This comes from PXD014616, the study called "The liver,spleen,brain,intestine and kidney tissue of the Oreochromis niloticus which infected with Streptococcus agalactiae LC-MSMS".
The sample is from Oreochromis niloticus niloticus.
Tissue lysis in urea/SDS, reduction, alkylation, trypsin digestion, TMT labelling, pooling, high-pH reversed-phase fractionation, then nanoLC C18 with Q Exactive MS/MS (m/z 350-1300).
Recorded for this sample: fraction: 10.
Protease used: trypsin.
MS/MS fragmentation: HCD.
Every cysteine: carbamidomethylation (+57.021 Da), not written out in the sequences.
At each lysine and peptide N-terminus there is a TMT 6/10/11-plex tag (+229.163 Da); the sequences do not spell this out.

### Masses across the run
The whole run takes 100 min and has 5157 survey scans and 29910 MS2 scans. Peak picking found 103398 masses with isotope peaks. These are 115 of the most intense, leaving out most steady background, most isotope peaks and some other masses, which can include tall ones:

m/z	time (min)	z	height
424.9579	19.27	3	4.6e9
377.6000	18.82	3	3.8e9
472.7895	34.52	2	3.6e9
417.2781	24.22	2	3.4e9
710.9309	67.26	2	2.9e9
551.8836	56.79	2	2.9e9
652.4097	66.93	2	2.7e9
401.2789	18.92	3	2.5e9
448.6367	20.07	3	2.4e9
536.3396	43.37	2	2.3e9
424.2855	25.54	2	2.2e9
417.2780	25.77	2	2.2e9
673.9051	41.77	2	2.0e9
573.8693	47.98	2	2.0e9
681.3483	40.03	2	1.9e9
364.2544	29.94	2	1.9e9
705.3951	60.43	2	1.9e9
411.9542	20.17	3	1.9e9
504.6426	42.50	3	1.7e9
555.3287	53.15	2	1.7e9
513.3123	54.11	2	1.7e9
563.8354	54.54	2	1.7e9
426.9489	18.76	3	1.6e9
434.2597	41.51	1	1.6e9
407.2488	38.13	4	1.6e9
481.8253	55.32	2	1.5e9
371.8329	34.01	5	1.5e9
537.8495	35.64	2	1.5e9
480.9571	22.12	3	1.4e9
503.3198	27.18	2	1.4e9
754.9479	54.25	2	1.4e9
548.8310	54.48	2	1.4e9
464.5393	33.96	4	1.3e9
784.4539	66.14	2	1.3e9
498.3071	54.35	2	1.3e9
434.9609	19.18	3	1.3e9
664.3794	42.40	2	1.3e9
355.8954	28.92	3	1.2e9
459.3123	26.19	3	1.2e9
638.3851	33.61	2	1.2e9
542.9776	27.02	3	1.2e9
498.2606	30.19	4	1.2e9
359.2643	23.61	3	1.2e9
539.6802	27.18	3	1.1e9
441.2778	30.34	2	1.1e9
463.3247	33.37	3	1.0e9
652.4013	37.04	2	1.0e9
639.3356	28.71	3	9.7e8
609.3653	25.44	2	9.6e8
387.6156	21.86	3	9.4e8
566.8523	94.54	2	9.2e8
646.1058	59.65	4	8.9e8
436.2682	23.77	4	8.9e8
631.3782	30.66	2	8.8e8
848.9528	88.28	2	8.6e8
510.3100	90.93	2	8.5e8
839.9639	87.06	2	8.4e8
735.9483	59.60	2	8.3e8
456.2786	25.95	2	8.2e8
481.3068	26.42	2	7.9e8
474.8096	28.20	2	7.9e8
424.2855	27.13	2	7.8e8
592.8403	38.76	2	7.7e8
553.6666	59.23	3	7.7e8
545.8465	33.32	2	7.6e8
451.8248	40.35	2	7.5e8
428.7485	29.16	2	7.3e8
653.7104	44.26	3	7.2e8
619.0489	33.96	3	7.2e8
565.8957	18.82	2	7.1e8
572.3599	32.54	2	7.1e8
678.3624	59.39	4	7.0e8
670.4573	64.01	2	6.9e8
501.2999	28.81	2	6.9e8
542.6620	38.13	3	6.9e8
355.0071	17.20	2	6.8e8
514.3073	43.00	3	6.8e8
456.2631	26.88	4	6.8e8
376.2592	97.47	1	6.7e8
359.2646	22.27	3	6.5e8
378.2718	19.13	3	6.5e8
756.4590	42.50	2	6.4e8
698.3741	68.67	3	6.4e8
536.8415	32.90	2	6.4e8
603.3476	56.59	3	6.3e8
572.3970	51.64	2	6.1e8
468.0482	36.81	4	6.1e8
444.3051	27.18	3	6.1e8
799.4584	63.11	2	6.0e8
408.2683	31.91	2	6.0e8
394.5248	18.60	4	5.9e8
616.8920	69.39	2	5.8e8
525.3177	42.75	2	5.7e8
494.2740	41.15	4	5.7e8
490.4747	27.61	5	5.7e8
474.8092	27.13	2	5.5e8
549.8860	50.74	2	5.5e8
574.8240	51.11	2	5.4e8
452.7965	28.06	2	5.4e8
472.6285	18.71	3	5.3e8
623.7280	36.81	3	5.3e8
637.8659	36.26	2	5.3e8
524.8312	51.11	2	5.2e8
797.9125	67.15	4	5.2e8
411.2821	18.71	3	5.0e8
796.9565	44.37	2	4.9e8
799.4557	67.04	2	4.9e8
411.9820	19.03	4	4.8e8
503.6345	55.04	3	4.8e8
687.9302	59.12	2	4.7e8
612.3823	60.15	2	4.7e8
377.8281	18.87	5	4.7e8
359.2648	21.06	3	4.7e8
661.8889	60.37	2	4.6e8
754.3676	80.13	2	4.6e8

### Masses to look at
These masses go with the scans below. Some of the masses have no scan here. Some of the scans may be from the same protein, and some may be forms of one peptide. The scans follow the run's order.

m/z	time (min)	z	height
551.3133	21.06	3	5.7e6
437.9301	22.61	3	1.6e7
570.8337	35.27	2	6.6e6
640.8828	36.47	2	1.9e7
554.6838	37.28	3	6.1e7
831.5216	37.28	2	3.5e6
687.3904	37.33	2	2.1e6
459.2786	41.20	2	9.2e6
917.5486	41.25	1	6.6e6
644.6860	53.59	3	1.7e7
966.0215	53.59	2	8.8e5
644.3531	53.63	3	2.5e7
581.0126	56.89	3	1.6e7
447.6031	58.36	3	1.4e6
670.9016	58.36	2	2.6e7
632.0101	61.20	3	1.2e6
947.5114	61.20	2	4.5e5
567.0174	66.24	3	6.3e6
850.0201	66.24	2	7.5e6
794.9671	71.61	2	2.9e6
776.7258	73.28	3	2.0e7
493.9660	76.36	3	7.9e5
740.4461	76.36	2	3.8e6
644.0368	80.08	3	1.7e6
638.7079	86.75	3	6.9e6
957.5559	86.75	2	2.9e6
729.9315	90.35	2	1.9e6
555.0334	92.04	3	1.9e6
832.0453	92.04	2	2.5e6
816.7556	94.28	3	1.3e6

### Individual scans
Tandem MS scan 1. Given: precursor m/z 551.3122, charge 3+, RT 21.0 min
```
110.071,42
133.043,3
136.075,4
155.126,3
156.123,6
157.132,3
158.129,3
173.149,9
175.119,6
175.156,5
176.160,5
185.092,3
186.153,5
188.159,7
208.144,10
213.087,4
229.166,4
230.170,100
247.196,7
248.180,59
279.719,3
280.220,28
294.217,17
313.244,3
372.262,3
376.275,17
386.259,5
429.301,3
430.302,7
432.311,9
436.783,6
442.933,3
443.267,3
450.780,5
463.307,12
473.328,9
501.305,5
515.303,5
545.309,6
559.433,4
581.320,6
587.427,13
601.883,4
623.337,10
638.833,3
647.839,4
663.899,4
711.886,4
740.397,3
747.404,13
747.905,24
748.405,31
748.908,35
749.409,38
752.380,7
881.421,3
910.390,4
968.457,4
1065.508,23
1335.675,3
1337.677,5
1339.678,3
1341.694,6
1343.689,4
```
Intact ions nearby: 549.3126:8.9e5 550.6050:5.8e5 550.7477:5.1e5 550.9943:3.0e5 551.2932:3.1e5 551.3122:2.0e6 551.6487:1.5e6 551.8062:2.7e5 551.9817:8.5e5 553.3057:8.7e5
Explained peaks: 376.275 (y1+), 463.307 (y2+), 623.337 (y3+), 752.380 (y4+), 881.421 (y5+), 968.457 (y6+), 1065.508 (y7+), 587.427 (b1+), 294.217 (b1++), 386.259 (b3++), 450.780 (b4++), 515.303 (b5++), 638.833 (b7++), 559.433 (a1+), 545.309 (p-H2O+++), 133.043 (imm C(cam)), 230.170 (whole tag)
Assignment: KPSEECSK
Match probability: 99%
Source protein: Complement C4B (Chido/Rodgers blood group) (LOC100703919, I3J3V3)

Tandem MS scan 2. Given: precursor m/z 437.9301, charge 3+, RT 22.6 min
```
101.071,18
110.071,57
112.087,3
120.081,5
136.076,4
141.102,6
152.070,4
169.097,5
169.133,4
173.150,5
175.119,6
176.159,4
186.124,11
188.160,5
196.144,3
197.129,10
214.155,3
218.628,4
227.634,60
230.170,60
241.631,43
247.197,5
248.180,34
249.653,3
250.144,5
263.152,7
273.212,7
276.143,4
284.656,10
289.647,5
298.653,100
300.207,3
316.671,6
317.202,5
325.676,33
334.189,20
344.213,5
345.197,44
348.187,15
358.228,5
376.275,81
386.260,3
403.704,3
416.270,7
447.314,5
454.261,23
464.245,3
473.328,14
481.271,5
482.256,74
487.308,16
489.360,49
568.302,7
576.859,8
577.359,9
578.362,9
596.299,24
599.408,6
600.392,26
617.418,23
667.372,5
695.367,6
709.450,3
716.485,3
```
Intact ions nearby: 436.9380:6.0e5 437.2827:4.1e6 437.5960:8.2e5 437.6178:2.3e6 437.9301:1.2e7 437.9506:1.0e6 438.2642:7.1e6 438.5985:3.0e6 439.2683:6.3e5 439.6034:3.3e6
Explained peaks: 376.275 (y1+), 489.360 (y2+), 617.418 (y3+), 716.485 (y4+), 345.197 (b1+), 482.256 (b2+), 241.631 (b2++), 596.299 (b3+), 298.653 (b3++), 695.367 (b4+), 348.187 (b4++), 599.408 (y3-H2O+), 600.392 (y3-NH3+), 464.245 (b2-H2O+), 289.647 (b3-H2O++), 403.704 (b5-NH3++), 317.202 (a1+), 454.261 (a2+), 568.302 (a3+), 667.372 (a4+), 101.071 (imm Q), 110.071 (imm H), 230.170 (whole tag)
Assignment: DHNVQIK
Match probability: 99%
Source protein: Vigilin (HDLBP, A0A669EMQ2)

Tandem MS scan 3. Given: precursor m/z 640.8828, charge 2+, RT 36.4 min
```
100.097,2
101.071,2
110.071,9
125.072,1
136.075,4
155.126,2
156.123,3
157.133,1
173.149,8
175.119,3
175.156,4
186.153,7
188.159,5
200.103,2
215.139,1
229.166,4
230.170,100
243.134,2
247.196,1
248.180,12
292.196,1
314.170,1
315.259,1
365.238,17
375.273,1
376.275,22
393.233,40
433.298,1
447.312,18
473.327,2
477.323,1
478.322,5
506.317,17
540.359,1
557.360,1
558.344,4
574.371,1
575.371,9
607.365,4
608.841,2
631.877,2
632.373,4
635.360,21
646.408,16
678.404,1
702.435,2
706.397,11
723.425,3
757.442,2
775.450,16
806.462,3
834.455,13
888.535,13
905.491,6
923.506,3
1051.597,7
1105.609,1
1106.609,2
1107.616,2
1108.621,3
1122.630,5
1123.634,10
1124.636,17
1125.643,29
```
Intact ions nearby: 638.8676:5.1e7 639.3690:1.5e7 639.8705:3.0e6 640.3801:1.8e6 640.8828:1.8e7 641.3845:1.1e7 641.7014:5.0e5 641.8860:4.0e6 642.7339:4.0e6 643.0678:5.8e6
Explained peaks: 376.275 (y1+), 447.312 (y2+), 575.371 (y3+), 646.408 (y4+), 775.450 (y5+), 888.535 (y6+), 393.233 (b1+), 506.317 (b2+), 635.360 (b3+), 706.397 (b4+), 834.455 (b5+), 905.491 (b6+), 557.360 (y3-H2O+), 558.344 (y3-NH3+), 757.442 (y5-H2O+), 365.238 (a1+), 478.322 (a2+), 607.365 (a3+), 678.404 (a4+), 806.462 (a5+), 631.877 (p-H2O++), 632.373 (p-NH3++), 200.103 (AQ internal), 215.139 (IE-CO internal), 243.134 (IE internal), 314.170 (IEA internal), 101.071 (imm Q), 136.075 (imm Y), 230.170 (whole tag)
Assignment: YIEAQAK
Match probability: 99%
Source protein: Golgin subfamily A member 4 (si:ch211-14a17.10, A0A669CZR7)

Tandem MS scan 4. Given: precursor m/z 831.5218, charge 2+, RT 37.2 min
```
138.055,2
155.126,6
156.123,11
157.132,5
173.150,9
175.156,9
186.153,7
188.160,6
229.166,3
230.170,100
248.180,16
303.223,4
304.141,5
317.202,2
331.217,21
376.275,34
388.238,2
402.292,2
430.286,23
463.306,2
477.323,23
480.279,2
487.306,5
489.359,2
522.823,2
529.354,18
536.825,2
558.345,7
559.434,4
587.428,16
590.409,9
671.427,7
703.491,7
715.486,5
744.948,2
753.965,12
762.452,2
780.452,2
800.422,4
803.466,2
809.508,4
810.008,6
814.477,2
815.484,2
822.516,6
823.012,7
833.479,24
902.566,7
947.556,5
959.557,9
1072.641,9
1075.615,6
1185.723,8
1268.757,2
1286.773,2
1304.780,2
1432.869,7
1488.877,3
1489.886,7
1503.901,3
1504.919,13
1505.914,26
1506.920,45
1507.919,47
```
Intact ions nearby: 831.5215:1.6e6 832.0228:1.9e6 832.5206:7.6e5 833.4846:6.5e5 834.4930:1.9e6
Explained peaks: 376.275 (y1+), 477.323 (y2+), 590.409 (y3+), 703.491 (y4+), 947.556 (y6+), 1075.615 (y7+), 587.428 (b1+), 715.486 (b2+), 959.557 (b4+), 480.279 (b4++), 1072.641 (b5+), 536.825 (b5++), 1185.723 (b6+), 1286.773 (b7+), 1268.757 (b7-H2O+), 559.434 (a1+), 822.516 (p-H2O++), 823.012 (p-NH3++), 230.170 (whole tag)
Assignment: KQDELITK
Match probability: 98%
Source protein: Golgin subfamily A member 4 (si:ch211-14a17.10, A0A669CZR7)

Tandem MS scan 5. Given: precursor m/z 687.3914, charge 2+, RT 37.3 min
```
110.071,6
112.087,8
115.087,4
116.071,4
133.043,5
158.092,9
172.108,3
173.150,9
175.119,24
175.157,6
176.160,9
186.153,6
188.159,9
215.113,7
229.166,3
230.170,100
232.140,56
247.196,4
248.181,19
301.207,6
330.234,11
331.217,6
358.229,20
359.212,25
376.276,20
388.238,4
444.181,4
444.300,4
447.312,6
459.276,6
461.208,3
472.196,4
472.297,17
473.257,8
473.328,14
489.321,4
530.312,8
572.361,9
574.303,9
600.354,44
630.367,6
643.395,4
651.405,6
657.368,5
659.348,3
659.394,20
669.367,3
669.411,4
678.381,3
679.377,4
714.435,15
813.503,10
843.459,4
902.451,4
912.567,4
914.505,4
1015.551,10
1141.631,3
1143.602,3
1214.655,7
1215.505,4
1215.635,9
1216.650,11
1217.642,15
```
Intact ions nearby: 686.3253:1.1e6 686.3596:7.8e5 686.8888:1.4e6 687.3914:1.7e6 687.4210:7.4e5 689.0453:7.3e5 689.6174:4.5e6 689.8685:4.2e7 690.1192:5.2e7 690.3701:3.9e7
Explained peaks: 175.119 (y1+), 232.140 (y2+), 461.208 (y5+), 659.348 (y7+), 843.459 (y9+), 914.505 (y10+), 1015.551 (y11+), 358.229 (b1+), 459.276 (b2+), 530.312 (b3+), 714.435 (b5+), 813.503 (b6+), 912.567 (b7+), 1141.631 (b10+), 158.092 (y1-NH3+), 215.113 (y2-NH3+), 444.181 (y5-NH3+), 330.234 (a1+), 678.381 (p-NH3++), 112.087 (imm R-NH3), 230.170 (whole tag)
Assignment: QTAALVVGGDGR with an M+1 precursor
Match probability: 99%
Source protein: Phosphoglucomutase 1 (efcab7, A0A669DU65)

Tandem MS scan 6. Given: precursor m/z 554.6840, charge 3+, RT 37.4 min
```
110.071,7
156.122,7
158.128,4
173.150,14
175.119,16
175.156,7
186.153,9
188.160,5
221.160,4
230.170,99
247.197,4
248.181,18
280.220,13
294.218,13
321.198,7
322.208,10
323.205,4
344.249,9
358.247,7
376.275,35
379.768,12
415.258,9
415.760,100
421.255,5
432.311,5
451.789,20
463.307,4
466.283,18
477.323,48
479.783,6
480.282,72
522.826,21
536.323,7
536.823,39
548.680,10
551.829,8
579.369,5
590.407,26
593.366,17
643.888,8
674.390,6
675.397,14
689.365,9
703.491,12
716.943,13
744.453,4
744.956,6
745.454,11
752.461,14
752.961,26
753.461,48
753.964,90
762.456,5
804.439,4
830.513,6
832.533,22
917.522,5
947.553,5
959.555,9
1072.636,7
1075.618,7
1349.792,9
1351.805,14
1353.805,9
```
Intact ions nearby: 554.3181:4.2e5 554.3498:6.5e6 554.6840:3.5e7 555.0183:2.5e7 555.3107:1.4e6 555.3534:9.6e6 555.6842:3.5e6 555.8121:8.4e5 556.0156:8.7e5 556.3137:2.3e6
The same neutral mass as scan 4, at another charge and at about the same time. Recurring here: scan 4's b5+, b5++, y1+, y2+, y3+, y4+, y6+ and y7+.
Explained peaks: 376.275 (y1+), 477.323 (y2+), 590.407 (y3+), 703.491 (y4+), 832.533 (y5+), 947.553 (y6+), 1075.618 (y7+), 294.218 (b1++), 358.247 (b2++), 830.513 (b3+), 415.760 (b3++), 959.555 (b4+), 480.282 (b4++), 1072.636 (b5+), 536.823 (b5++), 593.366 (b6++), 643.888 (b7++), 548.680 (p-H2O+++), 230.170 (whole tag)
Assignment: KQDELITK
Match probability: 99%
Source protein: Golgin subfamily A member 4 (si:ch211-14a17.10, A0A669CZR7)

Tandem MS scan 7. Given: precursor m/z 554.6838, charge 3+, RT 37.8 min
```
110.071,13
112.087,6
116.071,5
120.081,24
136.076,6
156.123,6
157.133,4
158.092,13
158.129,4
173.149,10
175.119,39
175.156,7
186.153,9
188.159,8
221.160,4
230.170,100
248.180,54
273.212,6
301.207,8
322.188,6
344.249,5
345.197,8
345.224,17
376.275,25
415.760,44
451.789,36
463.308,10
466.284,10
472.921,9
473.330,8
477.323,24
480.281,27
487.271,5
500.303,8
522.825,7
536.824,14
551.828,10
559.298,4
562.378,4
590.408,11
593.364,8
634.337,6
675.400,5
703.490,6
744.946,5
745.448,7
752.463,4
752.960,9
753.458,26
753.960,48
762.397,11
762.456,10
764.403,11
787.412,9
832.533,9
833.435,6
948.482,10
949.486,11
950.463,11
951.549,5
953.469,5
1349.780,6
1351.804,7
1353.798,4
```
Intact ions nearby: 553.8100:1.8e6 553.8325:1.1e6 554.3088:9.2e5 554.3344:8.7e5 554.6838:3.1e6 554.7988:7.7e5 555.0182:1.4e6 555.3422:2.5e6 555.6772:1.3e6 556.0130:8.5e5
Same neutral mass as scan 4, at another charge. The peaks in common include that scan's b4++, b5++, y1+, y2+, y3+ and y4+.
Explained peaks: 376.275 (y1+), 477.323 (y2+), 590.408 (y3+), 703.490 (y4+), 832.533 (y5+), 415.760 (b3++), 480.281 (b4++), 536.824 (b5++), 593.364 (b6++), 230.170 (whole tag)
Assignment: KQDELITK
Match probability: 99%
Source protein: Golgin subfamily A member 4 (si:ch211-14a17.10, A0A669CZR7)

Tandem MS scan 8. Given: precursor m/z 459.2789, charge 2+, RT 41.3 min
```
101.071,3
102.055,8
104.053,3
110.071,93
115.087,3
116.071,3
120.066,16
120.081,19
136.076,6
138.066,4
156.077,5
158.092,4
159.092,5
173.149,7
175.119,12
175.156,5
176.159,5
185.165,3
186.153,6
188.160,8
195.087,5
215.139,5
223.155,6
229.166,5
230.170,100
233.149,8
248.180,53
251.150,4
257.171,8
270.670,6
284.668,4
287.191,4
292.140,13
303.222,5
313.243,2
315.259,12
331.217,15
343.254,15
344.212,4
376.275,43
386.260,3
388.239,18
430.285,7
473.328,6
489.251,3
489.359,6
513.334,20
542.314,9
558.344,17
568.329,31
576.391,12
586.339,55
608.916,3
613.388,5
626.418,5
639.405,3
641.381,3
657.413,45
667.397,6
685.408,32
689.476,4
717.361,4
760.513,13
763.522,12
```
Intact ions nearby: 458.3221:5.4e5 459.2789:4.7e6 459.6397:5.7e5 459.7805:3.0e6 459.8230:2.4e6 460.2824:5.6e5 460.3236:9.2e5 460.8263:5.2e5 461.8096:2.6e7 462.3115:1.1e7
Explained peaks: 120.066 (y1+), 233.149 (y2+), 331.217 (b1+), 388.239 (b2+), 586.339 (b4+), 685.408 (b5+), 102.055 (y1-H2O+), 215.139 (y2-H2O+), 568.329 (b4-H2O+), 667.397 (b5-H2O+), 303.222 (a1+), 558.344 (a4+), 657.413 (a5+), 230.170 (whole tag)
Assignment: TGPTVIT
Match probability: 90%
Source protein: Phosphoglucomutase 1 (efcab7, A0A669DU65)

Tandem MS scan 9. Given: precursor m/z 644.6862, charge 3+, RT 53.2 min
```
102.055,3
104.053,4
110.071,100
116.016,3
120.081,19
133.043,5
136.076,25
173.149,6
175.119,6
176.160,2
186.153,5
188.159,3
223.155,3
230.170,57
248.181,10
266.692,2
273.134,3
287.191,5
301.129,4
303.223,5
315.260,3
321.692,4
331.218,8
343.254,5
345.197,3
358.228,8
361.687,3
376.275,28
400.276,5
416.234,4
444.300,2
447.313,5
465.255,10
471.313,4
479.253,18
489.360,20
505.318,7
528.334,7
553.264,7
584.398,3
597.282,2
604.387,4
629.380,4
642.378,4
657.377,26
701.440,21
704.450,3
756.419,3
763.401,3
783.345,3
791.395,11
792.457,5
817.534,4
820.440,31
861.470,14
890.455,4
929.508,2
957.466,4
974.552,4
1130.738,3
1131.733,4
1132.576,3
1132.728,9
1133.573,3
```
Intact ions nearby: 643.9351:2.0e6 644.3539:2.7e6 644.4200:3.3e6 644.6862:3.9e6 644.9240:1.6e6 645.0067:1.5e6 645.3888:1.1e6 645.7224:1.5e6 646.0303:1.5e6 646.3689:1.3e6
Explained peaks: 376.275 (y1+), 489.360 (y2+), 604.387 (y3+), 701.440 (y4+), 861.470 (y5+), 974.552 (y6+), 287.191 (b1+), 400.276 (b2+), 528.334 (b3+), 657.377 (b4+), 820.440 (b5+), 479.253 (b6++), 629.380 (a4+), 273.134 (YH-CO internal), 301.129 (YH internal), 102.055 (imm E), 110.071 (imm H), 133.043 (imm C(cam)), 136.076 (imm Y), 230.170 (whole tag)
Assignment: GLQEYHICPDLK with an M+1 precursor
Match probability: 99%
Source protein: Phosphoglucomutase 1 (efcab7, A0A669DU65)

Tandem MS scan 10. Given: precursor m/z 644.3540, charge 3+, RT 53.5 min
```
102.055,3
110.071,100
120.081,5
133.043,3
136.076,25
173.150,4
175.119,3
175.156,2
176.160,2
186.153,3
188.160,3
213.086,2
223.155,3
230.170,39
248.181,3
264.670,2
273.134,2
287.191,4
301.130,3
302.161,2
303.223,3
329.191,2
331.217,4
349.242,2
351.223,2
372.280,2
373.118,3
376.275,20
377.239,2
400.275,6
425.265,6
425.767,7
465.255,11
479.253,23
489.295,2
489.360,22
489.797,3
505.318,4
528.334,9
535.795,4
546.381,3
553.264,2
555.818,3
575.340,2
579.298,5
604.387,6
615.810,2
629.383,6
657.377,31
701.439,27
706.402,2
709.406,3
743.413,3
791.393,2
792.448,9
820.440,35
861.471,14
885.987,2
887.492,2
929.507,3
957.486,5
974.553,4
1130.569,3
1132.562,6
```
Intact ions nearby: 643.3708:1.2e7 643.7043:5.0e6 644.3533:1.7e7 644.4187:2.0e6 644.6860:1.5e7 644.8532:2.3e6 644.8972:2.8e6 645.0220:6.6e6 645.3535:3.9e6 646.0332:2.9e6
Explained peaks: 376.275 (y1+), 489.360 (y2+), 604.387 (y3+), 701.439 (y4+), 351.223 (y4++), 861.471 (y5+), 974.553 (y6+), 287.191 (b1+), 400.275 (b2+), 528.334 (b3+), 657.377 (b4+), 820.440 (b5+), 479.253 (b6++), 535.795 (b7++), 615.810 (b8++), 372.280 (a2+), 629.383 (a4+), 792.448 (a5+), 213.086 (PD internal), 273.134 (YH-CO internal), 301.130 (YH internal), 373.118 (CPD internal), 102.055 (imm E), 110.071 (imm H), 133.043 (imm C(cam)), 136.076 (imm Y), 230.170 (whole tag)
Assignment: GLQEYHICPDLK
Match probability: 99%
Source protein: Phosphoglucomutase 1 (efcab7, A0A669DU65)

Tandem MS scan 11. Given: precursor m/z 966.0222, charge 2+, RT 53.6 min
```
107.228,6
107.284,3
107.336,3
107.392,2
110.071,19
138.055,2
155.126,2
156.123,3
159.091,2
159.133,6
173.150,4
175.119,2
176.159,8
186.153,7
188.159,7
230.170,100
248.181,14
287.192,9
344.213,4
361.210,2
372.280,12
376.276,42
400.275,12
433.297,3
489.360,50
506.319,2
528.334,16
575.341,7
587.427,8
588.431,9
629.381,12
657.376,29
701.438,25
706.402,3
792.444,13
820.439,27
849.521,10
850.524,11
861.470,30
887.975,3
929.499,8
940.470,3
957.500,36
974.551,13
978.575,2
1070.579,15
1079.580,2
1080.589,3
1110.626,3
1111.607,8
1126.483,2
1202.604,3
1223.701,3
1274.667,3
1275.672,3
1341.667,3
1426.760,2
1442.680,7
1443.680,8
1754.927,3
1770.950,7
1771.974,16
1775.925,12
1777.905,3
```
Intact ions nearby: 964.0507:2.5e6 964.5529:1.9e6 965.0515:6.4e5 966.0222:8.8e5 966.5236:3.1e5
The same neutral mass as scan 10, at another charge and at about the same time. Shared peaks include scan 10's b3+, b4+, b5+, y1+, y2+, y4+, y5+ and y6+.
Explained peaks: 376.276 (y1+), 489.360 (y2+), 701.438 (y4+), 861.470 (y5+), 974.551 (y6+), 1111.607 (y7+), 1274.667 (y8+), 287.192 (b1+), 400.275 (b2+), 528.334 (b3+), 657.376 (b4+), 820.439 (b5+), 957.500 (b6+), 1070.579 (b7+), 1442.680 (b10+), 940.470 (b6-NH3+), 372.280 (a2+), 629.381 (a4+), 792.444 (a5+), 929.499 (a6+), 110.071 (imm H), 230.170 (whole tag), 1275.672 (y8+ 13C), 1443.680 (b10+ 13C)
Assignment: GLQEYHICPDLK
Match probability: 99%
Source protein: Phosphoglucomutase 1 (efcab7, A0A669DU65)

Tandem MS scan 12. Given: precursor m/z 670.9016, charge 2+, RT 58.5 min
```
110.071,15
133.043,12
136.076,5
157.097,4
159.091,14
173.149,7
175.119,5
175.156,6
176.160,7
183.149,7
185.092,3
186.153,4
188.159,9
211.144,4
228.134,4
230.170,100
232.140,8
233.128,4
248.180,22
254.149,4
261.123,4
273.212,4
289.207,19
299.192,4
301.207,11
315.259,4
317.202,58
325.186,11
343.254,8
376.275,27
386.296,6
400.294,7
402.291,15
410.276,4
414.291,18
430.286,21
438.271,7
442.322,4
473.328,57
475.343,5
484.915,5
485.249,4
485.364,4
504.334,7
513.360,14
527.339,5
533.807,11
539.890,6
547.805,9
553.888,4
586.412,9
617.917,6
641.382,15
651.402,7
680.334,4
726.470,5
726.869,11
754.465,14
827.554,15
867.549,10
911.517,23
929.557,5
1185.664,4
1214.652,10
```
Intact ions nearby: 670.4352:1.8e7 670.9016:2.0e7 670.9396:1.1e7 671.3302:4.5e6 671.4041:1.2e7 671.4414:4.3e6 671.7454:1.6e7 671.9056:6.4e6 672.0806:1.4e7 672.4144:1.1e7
Explained peaks: 376.275 (y1+), 504.334 (y2+), 651.402 (y3+), 911.517 (y5+), 317.202 (b1+), 430.286 (b2+), 527.339 (b3+), 289.207 (a1+), 402.291 (a2+), 136.076 (imm Y), 230.170 (whole tag)
Assignment: SIPYFQK
Match probability: 98%
Source protein: Phosphoglucomutase 1 (efcab7, A0A669DU65)

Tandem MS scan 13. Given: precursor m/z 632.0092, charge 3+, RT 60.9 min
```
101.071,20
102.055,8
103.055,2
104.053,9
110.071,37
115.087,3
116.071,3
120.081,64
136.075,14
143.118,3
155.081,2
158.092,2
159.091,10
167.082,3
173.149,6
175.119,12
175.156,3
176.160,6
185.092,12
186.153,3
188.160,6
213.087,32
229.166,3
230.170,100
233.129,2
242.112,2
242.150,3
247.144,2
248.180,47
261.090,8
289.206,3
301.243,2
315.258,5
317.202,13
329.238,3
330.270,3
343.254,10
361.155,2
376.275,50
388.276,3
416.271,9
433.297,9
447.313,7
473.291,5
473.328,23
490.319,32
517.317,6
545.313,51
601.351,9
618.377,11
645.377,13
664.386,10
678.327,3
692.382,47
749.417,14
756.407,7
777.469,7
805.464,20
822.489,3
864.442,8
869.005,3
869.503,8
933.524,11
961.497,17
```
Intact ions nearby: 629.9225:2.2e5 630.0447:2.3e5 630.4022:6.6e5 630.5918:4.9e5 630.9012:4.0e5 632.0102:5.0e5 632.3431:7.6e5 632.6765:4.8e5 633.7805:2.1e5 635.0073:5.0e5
Explained peaks: 376.275 (y1+), 490.319 (y2+), 618.377 (y3+), 749.417 (y4+), 864.442 (y5+), 961.497 (y6+), 317.202 (b1+), 416.271 (b2+), 545.313 (b3+), 692.382 (b4+), 805.464 (b5+), 933.524 (b6+), 473.291 (y2-NH3+), 601.351 (y3-NH3+), 289.206 (a1+), 388.276 (a2+), 517.317 (a3+), 664.386 (a4+), 777.469 (a5+), 185.092 (PD-CO internal), 213.087 (PD internal), 242.150 (LQ internal), 101.071 (imm Q), 102.055 (imm E), 104.053 (imm M), 120.081 (imm F), 230.170 (whole tag)
Assignment: SVEFLQPDMQNK
Match probability: 99%
Source protein: Complement C4B (Chido/Rodgers blood group) (LOC100703919, I3J3V3)

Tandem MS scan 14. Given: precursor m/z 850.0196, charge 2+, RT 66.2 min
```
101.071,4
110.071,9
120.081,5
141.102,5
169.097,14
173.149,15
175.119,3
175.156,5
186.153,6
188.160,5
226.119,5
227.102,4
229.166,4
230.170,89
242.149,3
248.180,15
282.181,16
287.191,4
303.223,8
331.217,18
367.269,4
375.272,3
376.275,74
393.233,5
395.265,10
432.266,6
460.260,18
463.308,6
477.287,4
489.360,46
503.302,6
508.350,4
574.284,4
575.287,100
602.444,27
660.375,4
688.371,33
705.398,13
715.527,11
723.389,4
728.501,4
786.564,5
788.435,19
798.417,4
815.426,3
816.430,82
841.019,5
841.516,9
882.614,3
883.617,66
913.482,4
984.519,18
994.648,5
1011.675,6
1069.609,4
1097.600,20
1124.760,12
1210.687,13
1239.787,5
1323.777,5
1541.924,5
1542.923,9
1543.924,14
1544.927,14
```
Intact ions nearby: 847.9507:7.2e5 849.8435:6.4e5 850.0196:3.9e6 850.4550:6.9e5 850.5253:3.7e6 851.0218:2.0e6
Explained peaks: 376.275 (y1+), 489.360 (y2+), 602.444 (y3+), 715.527 (y4+), 786.564 (y5+), 883.617 (y6+), 1011.675 (y7+), 1124.760 (y8+), 1239.787 (y9+), 331.217 (b1+), 460.260 (b2+), 575.287 (b3+), 688.371 (b4+), 816.430 (b5+), 913.482 (b6+), 984.519 (b7+), 1097.600 (b8+), 1210.687 (b9+), 1323.777 (b10+), 994.648 (y7-NH3+), 798.417 (b5-H2O+), 303.223 (a1+), 432.266 (a2+), 660.375 (a4+), 788.435 (a5+), 1069.609 (a8+), 841.019 (p-H2O++), 841.516 (p-NH3++), 141.102 (PA-CO internal), 169.097 (PA internal), 226.119 (QP internal), 242.149 (LQ internal), 282.181 (PAL internal), 395.265 (PALI internal), 508.350 (PALII internal), 101.071 (imm Q), 230.170 (whole tag)
Assignment: TEDLQPALIIK
Match probability: 99%
Source protein: Golgin subfamily A member 4 (si:ch211-14a17.10, A0A669CZR7)

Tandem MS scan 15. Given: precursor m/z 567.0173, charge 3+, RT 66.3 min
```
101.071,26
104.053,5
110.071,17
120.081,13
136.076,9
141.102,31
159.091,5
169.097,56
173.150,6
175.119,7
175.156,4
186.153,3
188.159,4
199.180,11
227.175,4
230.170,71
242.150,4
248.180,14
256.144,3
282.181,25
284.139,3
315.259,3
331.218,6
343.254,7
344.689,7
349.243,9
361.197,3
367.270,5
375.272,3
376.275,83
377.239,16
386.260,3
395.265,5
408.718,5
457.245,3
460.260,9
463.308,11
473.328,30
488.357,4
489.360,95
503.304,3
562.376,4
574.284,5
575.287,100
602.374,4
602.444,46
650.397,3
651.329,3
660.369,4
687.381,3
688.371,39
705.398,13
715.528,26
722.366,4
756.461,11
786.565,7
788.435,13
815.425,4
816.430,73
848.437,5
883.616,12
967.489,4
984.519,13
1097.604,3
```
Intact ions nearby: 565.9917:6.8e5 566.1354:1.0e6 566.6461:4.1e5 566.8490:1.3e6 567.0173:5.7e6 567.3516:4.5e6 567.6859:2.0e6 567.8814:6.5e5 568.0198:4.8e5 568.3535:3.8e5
Same neutral mass as scan 14, in a different charge state and at about the same time. The peaks in common include scan 14's b7+, b8+, y1+, y2+, y3+, y4+, y5+ and y6+.
Explained peaks: 376.275 (y1+), 489.360 (y2+), 602.444 (y3+), 715.528 (y4+), 786.565 (y5+), 883.616 (y6+), 331.218 (b1+), 460.260 (b2+), 575.287 (b3+), 688.371 (b4+), 816.430 (b5+), 984.519 (b7+), 1097.604 (b8+), 967.489 (b7-NH3+), 788.435 (a5+), 141.102 (PA-CO internal), 169.097 (PA internal), 199.180 (LI-CO internal), 227.175 (LI internal), 242.150 (LQ internal), 282.181 (PAL internal), 395.265 (PALI internal), 101.071 (imm Q), 230.170 (whole tag)
Assignment: TEDLQPALIIK
Match probability: 99%
Source protein: Golgin subfamily A member 4 (si:ch211-14a17.10, A0A669CZR7)

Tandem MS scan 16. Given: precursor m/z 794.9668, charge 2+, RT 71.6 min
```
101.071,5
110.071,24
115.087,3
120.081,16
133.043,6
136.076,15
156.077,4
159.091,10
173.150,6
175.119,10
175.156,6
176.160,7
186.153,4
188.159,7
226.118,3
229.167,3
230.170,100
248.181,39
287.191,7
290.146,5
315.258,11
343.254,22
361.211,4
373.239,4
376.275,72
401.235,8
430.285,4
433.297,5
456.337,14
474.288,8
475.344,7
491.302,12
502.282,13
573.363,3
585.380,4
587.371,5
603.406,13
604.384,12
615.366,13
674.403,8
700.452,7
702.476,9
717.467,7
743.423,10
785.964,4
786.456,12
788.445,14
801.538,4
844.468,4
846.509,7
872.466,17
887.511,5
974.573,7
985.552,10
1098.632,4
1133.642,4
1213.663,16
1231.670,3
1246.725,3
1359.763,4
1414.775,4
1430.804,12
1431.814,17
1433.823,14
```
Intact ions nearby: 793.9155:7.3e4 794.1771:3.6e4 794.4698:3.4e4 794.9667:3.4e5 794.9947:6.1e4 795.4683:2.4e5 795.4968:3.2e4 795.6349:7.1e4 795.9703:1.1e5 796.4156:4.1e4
Explained peaks: 376.275 (y1+), 491.302 (y2+), 604.384 (y3+), 717.467 (y4+), 846.509 (y5+), 974.573 (y6+), 287.191 (b1+), 401.235 (b2+), 502.282 (b3+), 615.366 (b4+), 743.423 (b5+), 872.466 (b6+), 985.552 (b7+), 1098.632 (b8+), 1213.663 (b9+), 373.239 (a2+), 474.288 (a3+), 587.371 (a4+), 844.468 (a6+), 785.964 (p-H2O++), 786.456 (p-NH3++), 101.071 (imm Q), 230.170 (whole tag)
Assignment: GNTLQEILDK
Match probability: 99%
Source protein: Vigilin (HDLBP, A0A669EMQ2)
Another precursor seems to contribute: IIFVVGGPGSGK, 2+, precursor 794.99. Ions: 433.297 (y2+), 456.337 (b2+), 603.406 (b3+), 674.403 (y5+), 702.476 (b4+), 788.445 (y7+), 801.538 (b5+), 887.511 (y8+), 1133.642 (y10+)

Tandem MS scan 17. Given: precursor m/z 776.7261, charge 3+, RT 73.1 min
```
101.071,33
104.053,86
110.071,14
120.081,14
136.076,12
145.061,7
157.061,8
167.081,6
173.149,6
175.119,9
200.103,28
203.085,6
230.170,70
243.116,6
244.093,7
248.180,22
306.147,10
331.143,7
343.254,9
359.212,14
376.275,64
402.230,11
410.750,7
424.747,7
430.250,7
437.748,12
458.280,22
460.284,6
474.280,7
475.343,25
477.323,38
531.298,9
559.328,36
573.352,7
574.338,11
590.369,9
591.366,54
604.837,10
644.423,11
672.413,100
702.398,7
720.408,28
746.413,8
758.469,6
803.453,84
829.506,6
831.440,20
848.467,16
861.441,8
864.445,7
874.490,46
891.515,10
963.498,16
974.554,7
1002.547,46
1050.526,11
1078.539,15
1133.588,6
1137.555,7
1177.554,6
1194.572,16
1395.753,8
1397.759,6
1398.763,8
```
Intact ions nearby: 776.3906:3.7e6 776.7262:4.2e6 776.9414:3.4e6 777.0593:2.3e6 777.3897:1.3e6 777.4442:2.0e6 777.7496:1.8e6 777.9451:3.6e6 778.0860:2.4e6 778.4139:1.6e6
Explained peaks: 376.275 (y1+), 477.323 (y2+), 591.366 (y3+), 720.408 (y4+), 848.467 (y5+), 963.498 (y6+), 1050.526 (y7+), 1137.555 (y8+), 1194.572 (y9+), 343.254 (b1+), 458.280 (b2+), 559.328 (b3+), 672.413 (b4+), 803.453 (b5+), 874.490 (b6+), 1002.547 (b7+), 1133.588 (b8+), 573.352 (y3-H2O+), 574.338 (y3-NH3+), 702.398 (y4-H2O+), 831.440 (y5-NH3+), 1177.554 (y9-NH3+), 974.554 (a7+), 145.061 (GS internal), 200.103 (AQ internal), 203.085 (MA internal), 244.093 (DQ internal), 331.143 (MAQ internal), 101.071 (imm Q), 104.053 (imm M), 230.170 (whole tag)
Assignment: IDTLMAQMGSSDQENTK with an M+1 precursor
Match probability: 99%
Source protein: Golgin subfamily A member 4 (si:ch211-14a17.10, A0A669CZR7)

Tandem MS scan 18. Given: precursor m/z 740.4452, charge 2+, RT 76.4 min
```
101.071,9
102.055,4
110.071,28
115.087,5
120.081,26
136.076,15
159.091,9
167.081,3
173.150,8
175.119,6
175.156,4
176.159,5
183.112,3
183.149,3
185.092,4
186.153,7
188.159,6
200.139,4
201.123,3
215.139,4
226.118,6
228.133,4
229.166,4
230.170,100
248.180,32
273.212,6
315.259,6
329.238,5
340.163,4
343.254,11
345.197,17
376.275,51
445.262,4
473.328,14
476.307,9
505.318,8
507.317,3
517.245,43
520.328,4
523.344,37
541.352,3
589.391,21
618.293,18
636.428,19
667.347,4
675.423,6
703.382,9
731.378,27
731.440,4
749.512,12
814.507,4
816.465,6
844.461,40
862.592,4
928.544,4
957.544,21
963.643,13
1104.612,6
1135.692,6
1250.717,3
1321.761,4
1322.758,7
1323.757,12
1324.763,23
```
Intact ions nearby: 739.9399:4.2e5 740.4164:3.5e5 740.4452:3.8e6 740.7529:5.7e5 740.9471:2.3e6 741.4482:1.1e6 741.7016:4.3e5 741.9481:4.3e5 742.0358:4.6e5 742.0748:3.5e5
Explained peaks: 376.275 (y1+), 523.344 (y2+), 636.428 (y3+), 749.512 (y4+), 862.592 (y5+), 963.643 (y6+), 1135.692 (y8+), 345.197 (b1+), 517.245 (b3+), 618.293 (b4+), 731.378 (b5+), 844.461 (b6+), 957.544 (b7+), 1104.612 (b8+), 703.382 (a5+), 816.465 (a6+), 731.440 (p-H2O++), 215.139 (TL internal), 120.081 (imm F), 230.170 (whole tag)
Assignment: DGDTLLIFK
Match probability: 99%
Source protein: Golgin subfamily A member 4 (si:ch211-14a17.10, A0A669CZR7)

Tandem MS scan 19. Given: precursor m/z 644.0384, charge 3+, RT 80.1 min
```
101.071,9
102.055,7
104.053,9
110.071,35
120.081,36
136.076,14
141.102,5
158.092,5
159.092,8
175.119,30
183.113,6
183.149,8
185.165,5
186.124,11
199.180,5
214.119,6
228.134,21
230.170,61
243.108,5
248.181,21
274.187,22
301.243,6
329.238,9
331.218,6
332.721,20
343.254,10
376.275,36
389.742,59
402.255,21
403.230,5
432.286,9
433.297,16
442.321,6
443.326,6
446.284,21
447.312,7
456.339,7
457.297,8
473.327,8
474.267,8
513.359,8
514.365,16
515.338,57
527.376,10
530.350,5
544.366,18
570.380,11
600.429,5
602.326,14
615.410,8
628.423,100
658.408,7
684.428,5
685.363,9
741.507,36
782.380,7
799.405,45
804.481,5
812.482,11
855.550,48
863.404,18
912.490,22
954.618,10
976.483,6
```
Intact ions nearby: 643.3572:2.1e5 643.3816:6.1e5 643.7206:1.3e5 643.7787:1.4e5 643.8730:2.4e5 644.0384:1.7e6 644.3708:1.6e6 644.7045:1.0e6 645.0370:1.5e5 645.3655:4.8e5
Explained peaks: 175.119 (y1+), 274.187 (y2+), 403.230 (y3+), 474.267 (y4+), 602.326 (y5+), 863.404 (y7+), 976.483 (y8+), 331.218 (b1+), 402.255 (b2+), 515.338 (b3+), 628.423 (b4+), 741.507 (b5+), 855.550 (b6+), 954.618 (b7+), 158.092 (y1-NH3+), 685.363 (y6-CH4SO+), 799.405 (y7-CH4SO+), 912.490 (y8-CH4SO+), 600.429 (a4+), 101.071 (imm Q), 102.055 (imm E), 104.053 (imm M), 230.170 (whole tag)
Assignment: TALLLNVINM[Oxidation]QAEVR
Match probability: 99%
Source protein: Golgin subfamily A member 4 (si:ch211-14a17.10, A0A669CZR7)

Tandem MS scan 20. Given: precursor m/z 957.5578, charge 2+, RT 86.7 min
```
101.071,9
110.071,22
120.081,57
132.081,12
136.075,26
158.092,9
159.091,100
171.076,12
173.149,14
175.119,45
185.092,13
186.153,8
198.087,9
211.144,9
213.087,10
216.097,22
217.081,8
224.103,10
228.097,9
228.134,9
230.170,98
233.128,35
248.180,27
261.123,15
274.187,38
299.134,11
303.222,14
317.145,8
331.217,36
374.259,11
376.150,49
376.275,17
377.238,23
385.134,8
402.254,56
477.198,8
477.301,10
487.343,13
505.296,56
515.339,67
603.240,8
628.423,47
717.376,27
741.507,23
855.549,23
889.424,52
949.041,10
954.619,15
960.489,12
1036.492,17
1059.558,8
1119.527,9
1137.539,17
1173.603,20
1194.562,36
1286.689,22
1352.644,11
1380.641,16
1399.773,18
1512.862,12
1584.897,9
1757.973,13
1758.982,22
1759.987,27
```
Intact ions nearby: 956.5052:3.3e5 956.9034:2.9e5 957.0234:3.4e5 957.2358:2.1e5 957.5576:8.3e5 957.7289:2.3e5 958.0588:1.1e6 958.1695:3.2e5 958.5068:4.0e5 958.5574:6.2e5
Against scan 19, the neutral mass is about 15.99 Da lighter. The peaks in common include scan 19's b2+, b3+, b4+, b5+, b6+, b7+, y1+ and y2+. Shifted by that mass: scan 19's y8+ to 960.489.
Explained peaks: 175.119 (y1+), 274.187 (y2+), 960.489 (y8+), 1059.558 (y9+), 1173.603 (y10+), 1286.689 (y11+), 1399.773 (y12+), 1512.862 (y13+), 331.217 (b1+), 402.254 (b2+), 515.339 (b3+), 628.423 (b4+), 741.507 (b5+), 855.549 (b6+), 954.619 (b7+), 158.092 (y1-NH3+), 303.222 (a1+), 374.259 (a2+), 487.343 (a3+), 949.041 (p-NH3++), 101.071 (imm Q), 230.170 (whole tag)
Assignment: TALLLNVINMQAEVR
Match probability: 99%
Source protein: Golgin subfamily A member 4 (si:ch211-14a17.10, A0A669CZR7)

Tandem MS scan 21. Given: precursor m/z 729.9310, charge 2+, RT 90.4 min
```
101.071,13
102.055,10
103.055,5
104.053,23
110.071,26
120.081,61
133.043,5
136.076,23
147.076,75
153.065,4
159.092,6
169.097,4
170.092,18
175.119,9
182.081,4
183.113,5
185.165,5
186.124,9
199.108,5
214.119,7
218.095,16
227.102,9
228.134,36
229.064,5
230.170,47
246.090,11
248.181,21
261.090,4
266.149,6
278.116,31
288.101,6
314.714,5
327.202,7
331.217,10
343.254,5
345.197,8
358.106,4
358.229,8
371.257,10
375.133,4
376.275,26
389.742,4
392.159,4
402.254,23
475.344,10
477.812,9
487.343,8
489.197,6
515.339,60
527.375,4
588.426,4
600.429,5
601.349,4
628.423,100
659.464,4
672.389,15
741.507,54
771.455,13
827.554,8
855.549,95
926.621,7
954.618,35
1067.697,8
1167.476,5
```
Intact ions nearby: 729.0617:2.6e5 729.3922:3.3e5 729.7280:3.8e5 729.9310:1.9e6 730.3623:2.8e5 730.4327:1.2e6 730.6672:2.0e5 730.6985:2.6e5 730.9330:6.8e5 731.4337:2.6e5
Against scan 20, this peptide measures about 455.25 Da lighter. Recurring here: that scan's b1+, b2+, b3+, b4+, b5+, b6+ and b7+.
Explained peaks: 147.076 (y1+), 278.116 (y2+), 392.159 (y3+), 331.217 (b1+), 402.254 (b2+), 515.339 (b3+), 628.423 (b4+), 741.507 (b5+), 855.549 (b6+), 954.618 (b7+), 1067.697 (b8+), 261.090 (y2-NH3+), 375.133 (y3-NH3+), 487.343 (a3+), 600.429 (a4+), 827.554 (a6+), 926.621 (a7+), 186.124 (NV-CO internal), 214.119 (NV internal), 218.095 (NM-CO internal), 228.134 (LN internal), 246.090 (NM internal), 327.202 (LNV internal), 101.071 (imm Q), 104.053 (imm M), 230.170 (whole tag)
Assignment: TALLLNVINMQ
Match probability: 99%
Source protein: Golgin subfamily A member 4 (si:ch211-14a17.10, A0A669CZR7)

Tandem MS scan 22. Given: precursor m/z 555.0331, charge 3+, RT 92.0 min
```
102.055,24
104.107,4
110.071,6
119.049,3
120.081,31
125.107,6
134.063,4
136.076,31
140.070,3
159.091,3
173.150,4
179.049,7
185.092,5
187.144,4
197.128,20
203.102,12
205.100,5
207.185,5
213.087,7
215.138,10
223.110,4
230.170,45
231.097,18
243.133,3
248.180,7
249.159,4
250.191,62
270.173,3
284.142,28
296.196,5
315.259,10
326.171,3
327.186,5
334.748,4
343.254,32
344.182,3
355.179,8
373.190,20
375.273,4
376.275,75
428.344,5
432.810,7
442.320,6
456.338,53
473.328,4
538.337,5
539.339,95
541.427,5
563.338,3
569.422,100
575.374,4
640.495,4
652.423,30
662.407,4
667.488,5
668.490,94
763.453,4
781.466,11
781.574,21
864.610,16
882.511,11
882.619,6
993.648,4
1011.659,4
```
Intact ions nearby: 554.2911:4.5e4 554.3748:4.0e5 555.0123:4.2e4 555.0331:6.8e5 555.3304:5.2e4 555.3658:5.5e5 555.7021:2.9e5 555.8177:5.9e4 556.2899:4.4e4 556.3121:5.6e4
Explained peaks: 376.275 (y1+), 539.339 (y2+), 270.173 (y2++), 652.423 (y3+), 781.466 (y4+), 882.511 (y5+), 343.254 (b1+), 456.338 (b2+), 569.422 (b3+), 668.490 (b4+), 781.574 (b5+), 882.619 (b6+), 1011.659 (b7+), 763.453 (y4-H2O+), 864.610 (b6-H2O+), 993.648 (b7-H2O+), 315.259 (a1+), 428.344 (a2+), 541.427 (a3+), 640.495 (a4+), 187.144 (IT-CO internal), 197.128 (IT-H2O internal), 203.102 (TE-CO internal), 213.087 (TE-H2O internal), 215.138 (IT internal), 231.097 (TE internal), 243.133 (EL internal), 326.171 (ITE-H2O internal), 344.182 (ITE internal), 102.055 (imm E), 136.076 (imm Y), 230.170 (whole tag)
Assignment: LILVITELYK
Match probability: 99%
Source protein: Golgin subfamily A member 4 (si:ch211-14a17.10, A0A669CZR7)

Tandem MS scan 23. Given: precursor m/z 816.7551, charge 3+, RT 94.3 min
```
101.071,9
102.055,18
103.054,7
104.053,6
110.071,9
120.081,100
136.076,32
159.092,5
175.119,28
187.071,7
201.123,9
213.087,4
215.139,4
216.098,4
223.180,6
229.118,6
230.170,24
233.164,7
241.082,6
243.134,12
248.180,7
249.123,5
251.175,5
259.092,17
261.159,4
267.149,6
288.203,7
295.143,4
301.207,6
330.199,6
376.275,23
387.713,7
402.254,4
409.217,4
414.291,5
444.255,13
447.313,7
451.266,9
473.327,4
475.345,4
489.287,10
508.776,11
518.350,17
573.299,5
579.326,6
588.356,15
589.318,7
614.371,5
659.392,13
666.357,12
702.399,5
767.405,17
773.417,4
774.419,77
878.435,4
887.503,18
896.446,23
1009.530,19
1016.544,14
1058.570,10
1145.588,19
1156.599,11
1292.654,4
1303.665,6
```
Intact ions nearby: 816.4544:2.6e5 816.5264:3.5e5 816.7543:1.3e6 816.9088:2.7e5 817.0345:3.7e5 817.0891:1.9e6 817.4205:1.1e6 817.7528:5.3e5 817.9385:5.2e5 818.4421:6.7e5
Explained peaks: 175.119 (y1+), 288.203 (y2+), 451.266 (y3+), 579.326 (y4+), 666.357 (y5+), 767.405 (y6+), 896.446 (y7+), 1009.530 (y8+), 1156.599 (y9+), 1303.665 (y10+), 402.254 (b2+), 489.287 (b3+), 588.356 (b4+), 659.392 (b5+), 774.419 (b6+), 887.503 (b7+), 1016.544 (b8+), 1145.588 (b9+), 1292.654 (b10+), 878.435 (y7-H2O+), 187.071 (AD internal), 201.123 (DI-CO internal), 215.139 (IE-CO internal), 216.098 (SQ internal), 229.118 (DI internal), 233.164 (FL-CO internal), 241.082 (EE-H2O internal), 243.134 (IE internal), 259.092 (EE internal), 261.159 (FL internal), 267.149 (FF-CO internal), 295.143 (FF internal), 101.071 (imm Q), 102.055 (imm E), 120.081 (imm F), 136.076 (imm Y), 230.170 (whole tag)
Assignment: TASVADIEEFFLETSQYIR
Match probability: 99%
Source protein: Complement C4B (Chido/Rodgers blood group) (LOC100703919, I3J3V3)

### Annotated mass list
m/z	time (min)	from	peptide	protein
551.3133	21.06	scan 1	KPSEECSK	Complement C4B (Chido/Rodgers blood group) (I3J3V3)
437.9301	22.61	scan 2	DHNVQIK	HDLBP
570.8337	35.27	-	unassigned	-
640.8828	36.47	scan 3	YIEAQAK	si:ch211-14a17.10
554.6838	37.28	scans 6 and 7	KQDELITK	si:ch211-14a17.10
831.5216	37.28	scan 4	KQDELITK	si:ch211-14a17.10
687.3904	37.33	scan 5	QTAALVVGGDGR with an M+1 precursor	efcab7
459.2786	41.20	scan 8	TGPTVIT	efcab7
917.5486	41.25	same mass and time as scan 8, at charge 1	TGPTVIT	efcab7
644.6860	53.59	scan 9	GLQEYHICPDLK with an M+1 precursor	efcab7
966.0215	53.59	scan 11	GLQEYHICPDLK	efcab7
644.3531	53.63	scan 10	GLQEYHICPDLK	efcab7
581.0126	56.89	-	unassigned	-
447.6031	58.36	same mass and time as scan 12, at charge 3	SIPYFQK	efcab7
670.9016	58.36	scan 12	SIPYFQK	efcab7
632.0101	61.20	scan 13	SVEFLQPDMQNK	Complement C4B (Chido/Rodgers blood group) (I3J3V3)
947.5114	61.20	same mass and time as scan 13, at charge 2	SVEFLQPDMQNK	Complement C4B (Chido/Rodgers blood group) (I3J3V3)
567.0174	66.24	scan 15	TEDLQPALIIK	si:ch211-14a17.10
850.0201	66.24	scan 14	TEDLQPALIIK	si:ch211-14a17.10
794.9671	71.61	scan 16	GNTLQEILDK	HDLBP
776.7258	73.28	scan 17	IDTLMAQMGSSDQENTK with an M+1 precursor	si:ch211-14a17.10
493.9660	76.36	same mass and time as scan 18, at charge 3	DGDTLLIFK	si:ch211-14a17.10
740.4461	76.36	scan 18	DGDTLLIFK	si:ch211-14a17.10
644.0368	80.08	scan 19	TALLLNVINM[Oxidation]QAEVR	si:ch211-14a17.10
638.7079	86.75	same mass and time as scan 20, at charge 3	TALLLNVINMQAEVR	si:ch211-14a17.10
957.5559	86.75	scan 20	TALLLNVINMQAEVR	si:ch211-14a17.10
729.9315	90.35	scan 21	TALLLNVINMQ	si:ch211-14a17.10
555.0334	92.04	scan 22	LILVITELYK	si:ch211-14a17.10
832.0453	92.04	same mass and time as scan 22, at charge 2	LILVITELYK	si:ch211-14a17.10
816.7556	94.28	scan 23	TASVADIEEFFLETSQYIR	Complement C4B (Chido/Rodgers blood group) (I3J3V3)

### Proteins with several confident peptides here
- Scans 1, 13 and 23: 3 peptides of Complement C4B (Chido/Rodgers blood group) (LOC100703919, I3J3V3). These scans cover residues 733-751, 1133-1144 and 1657-1664 of its 1688 residues.
- Scans 2 and 16: 2 peptides of Vigilin (HDLBP, A0A669EMQ2). These scans cover residues 318-327 and 905-911 of its 1303 residues.
- Scans 3, 4, 6, 7, 14, 15, 17, 18, 19, 20, 21 and 22: 8 peptides of Golgin subfamily A member 4 (si:ch211-14a17.10, A0A669CZR7). These scans cover residues 138-146, 410-416, 455-465, 634-643, 727-741, 766-773 and 820-836 of its 2100 residues.
- Scans 5, 8, 9, 10, 11 and 12: 4 peptides of Phosphoglucomutase 1 (efcab7, A0A669DU65). These scans cover residues 64-75, 164-175, 329-335 and 566-572 of its 572 residues.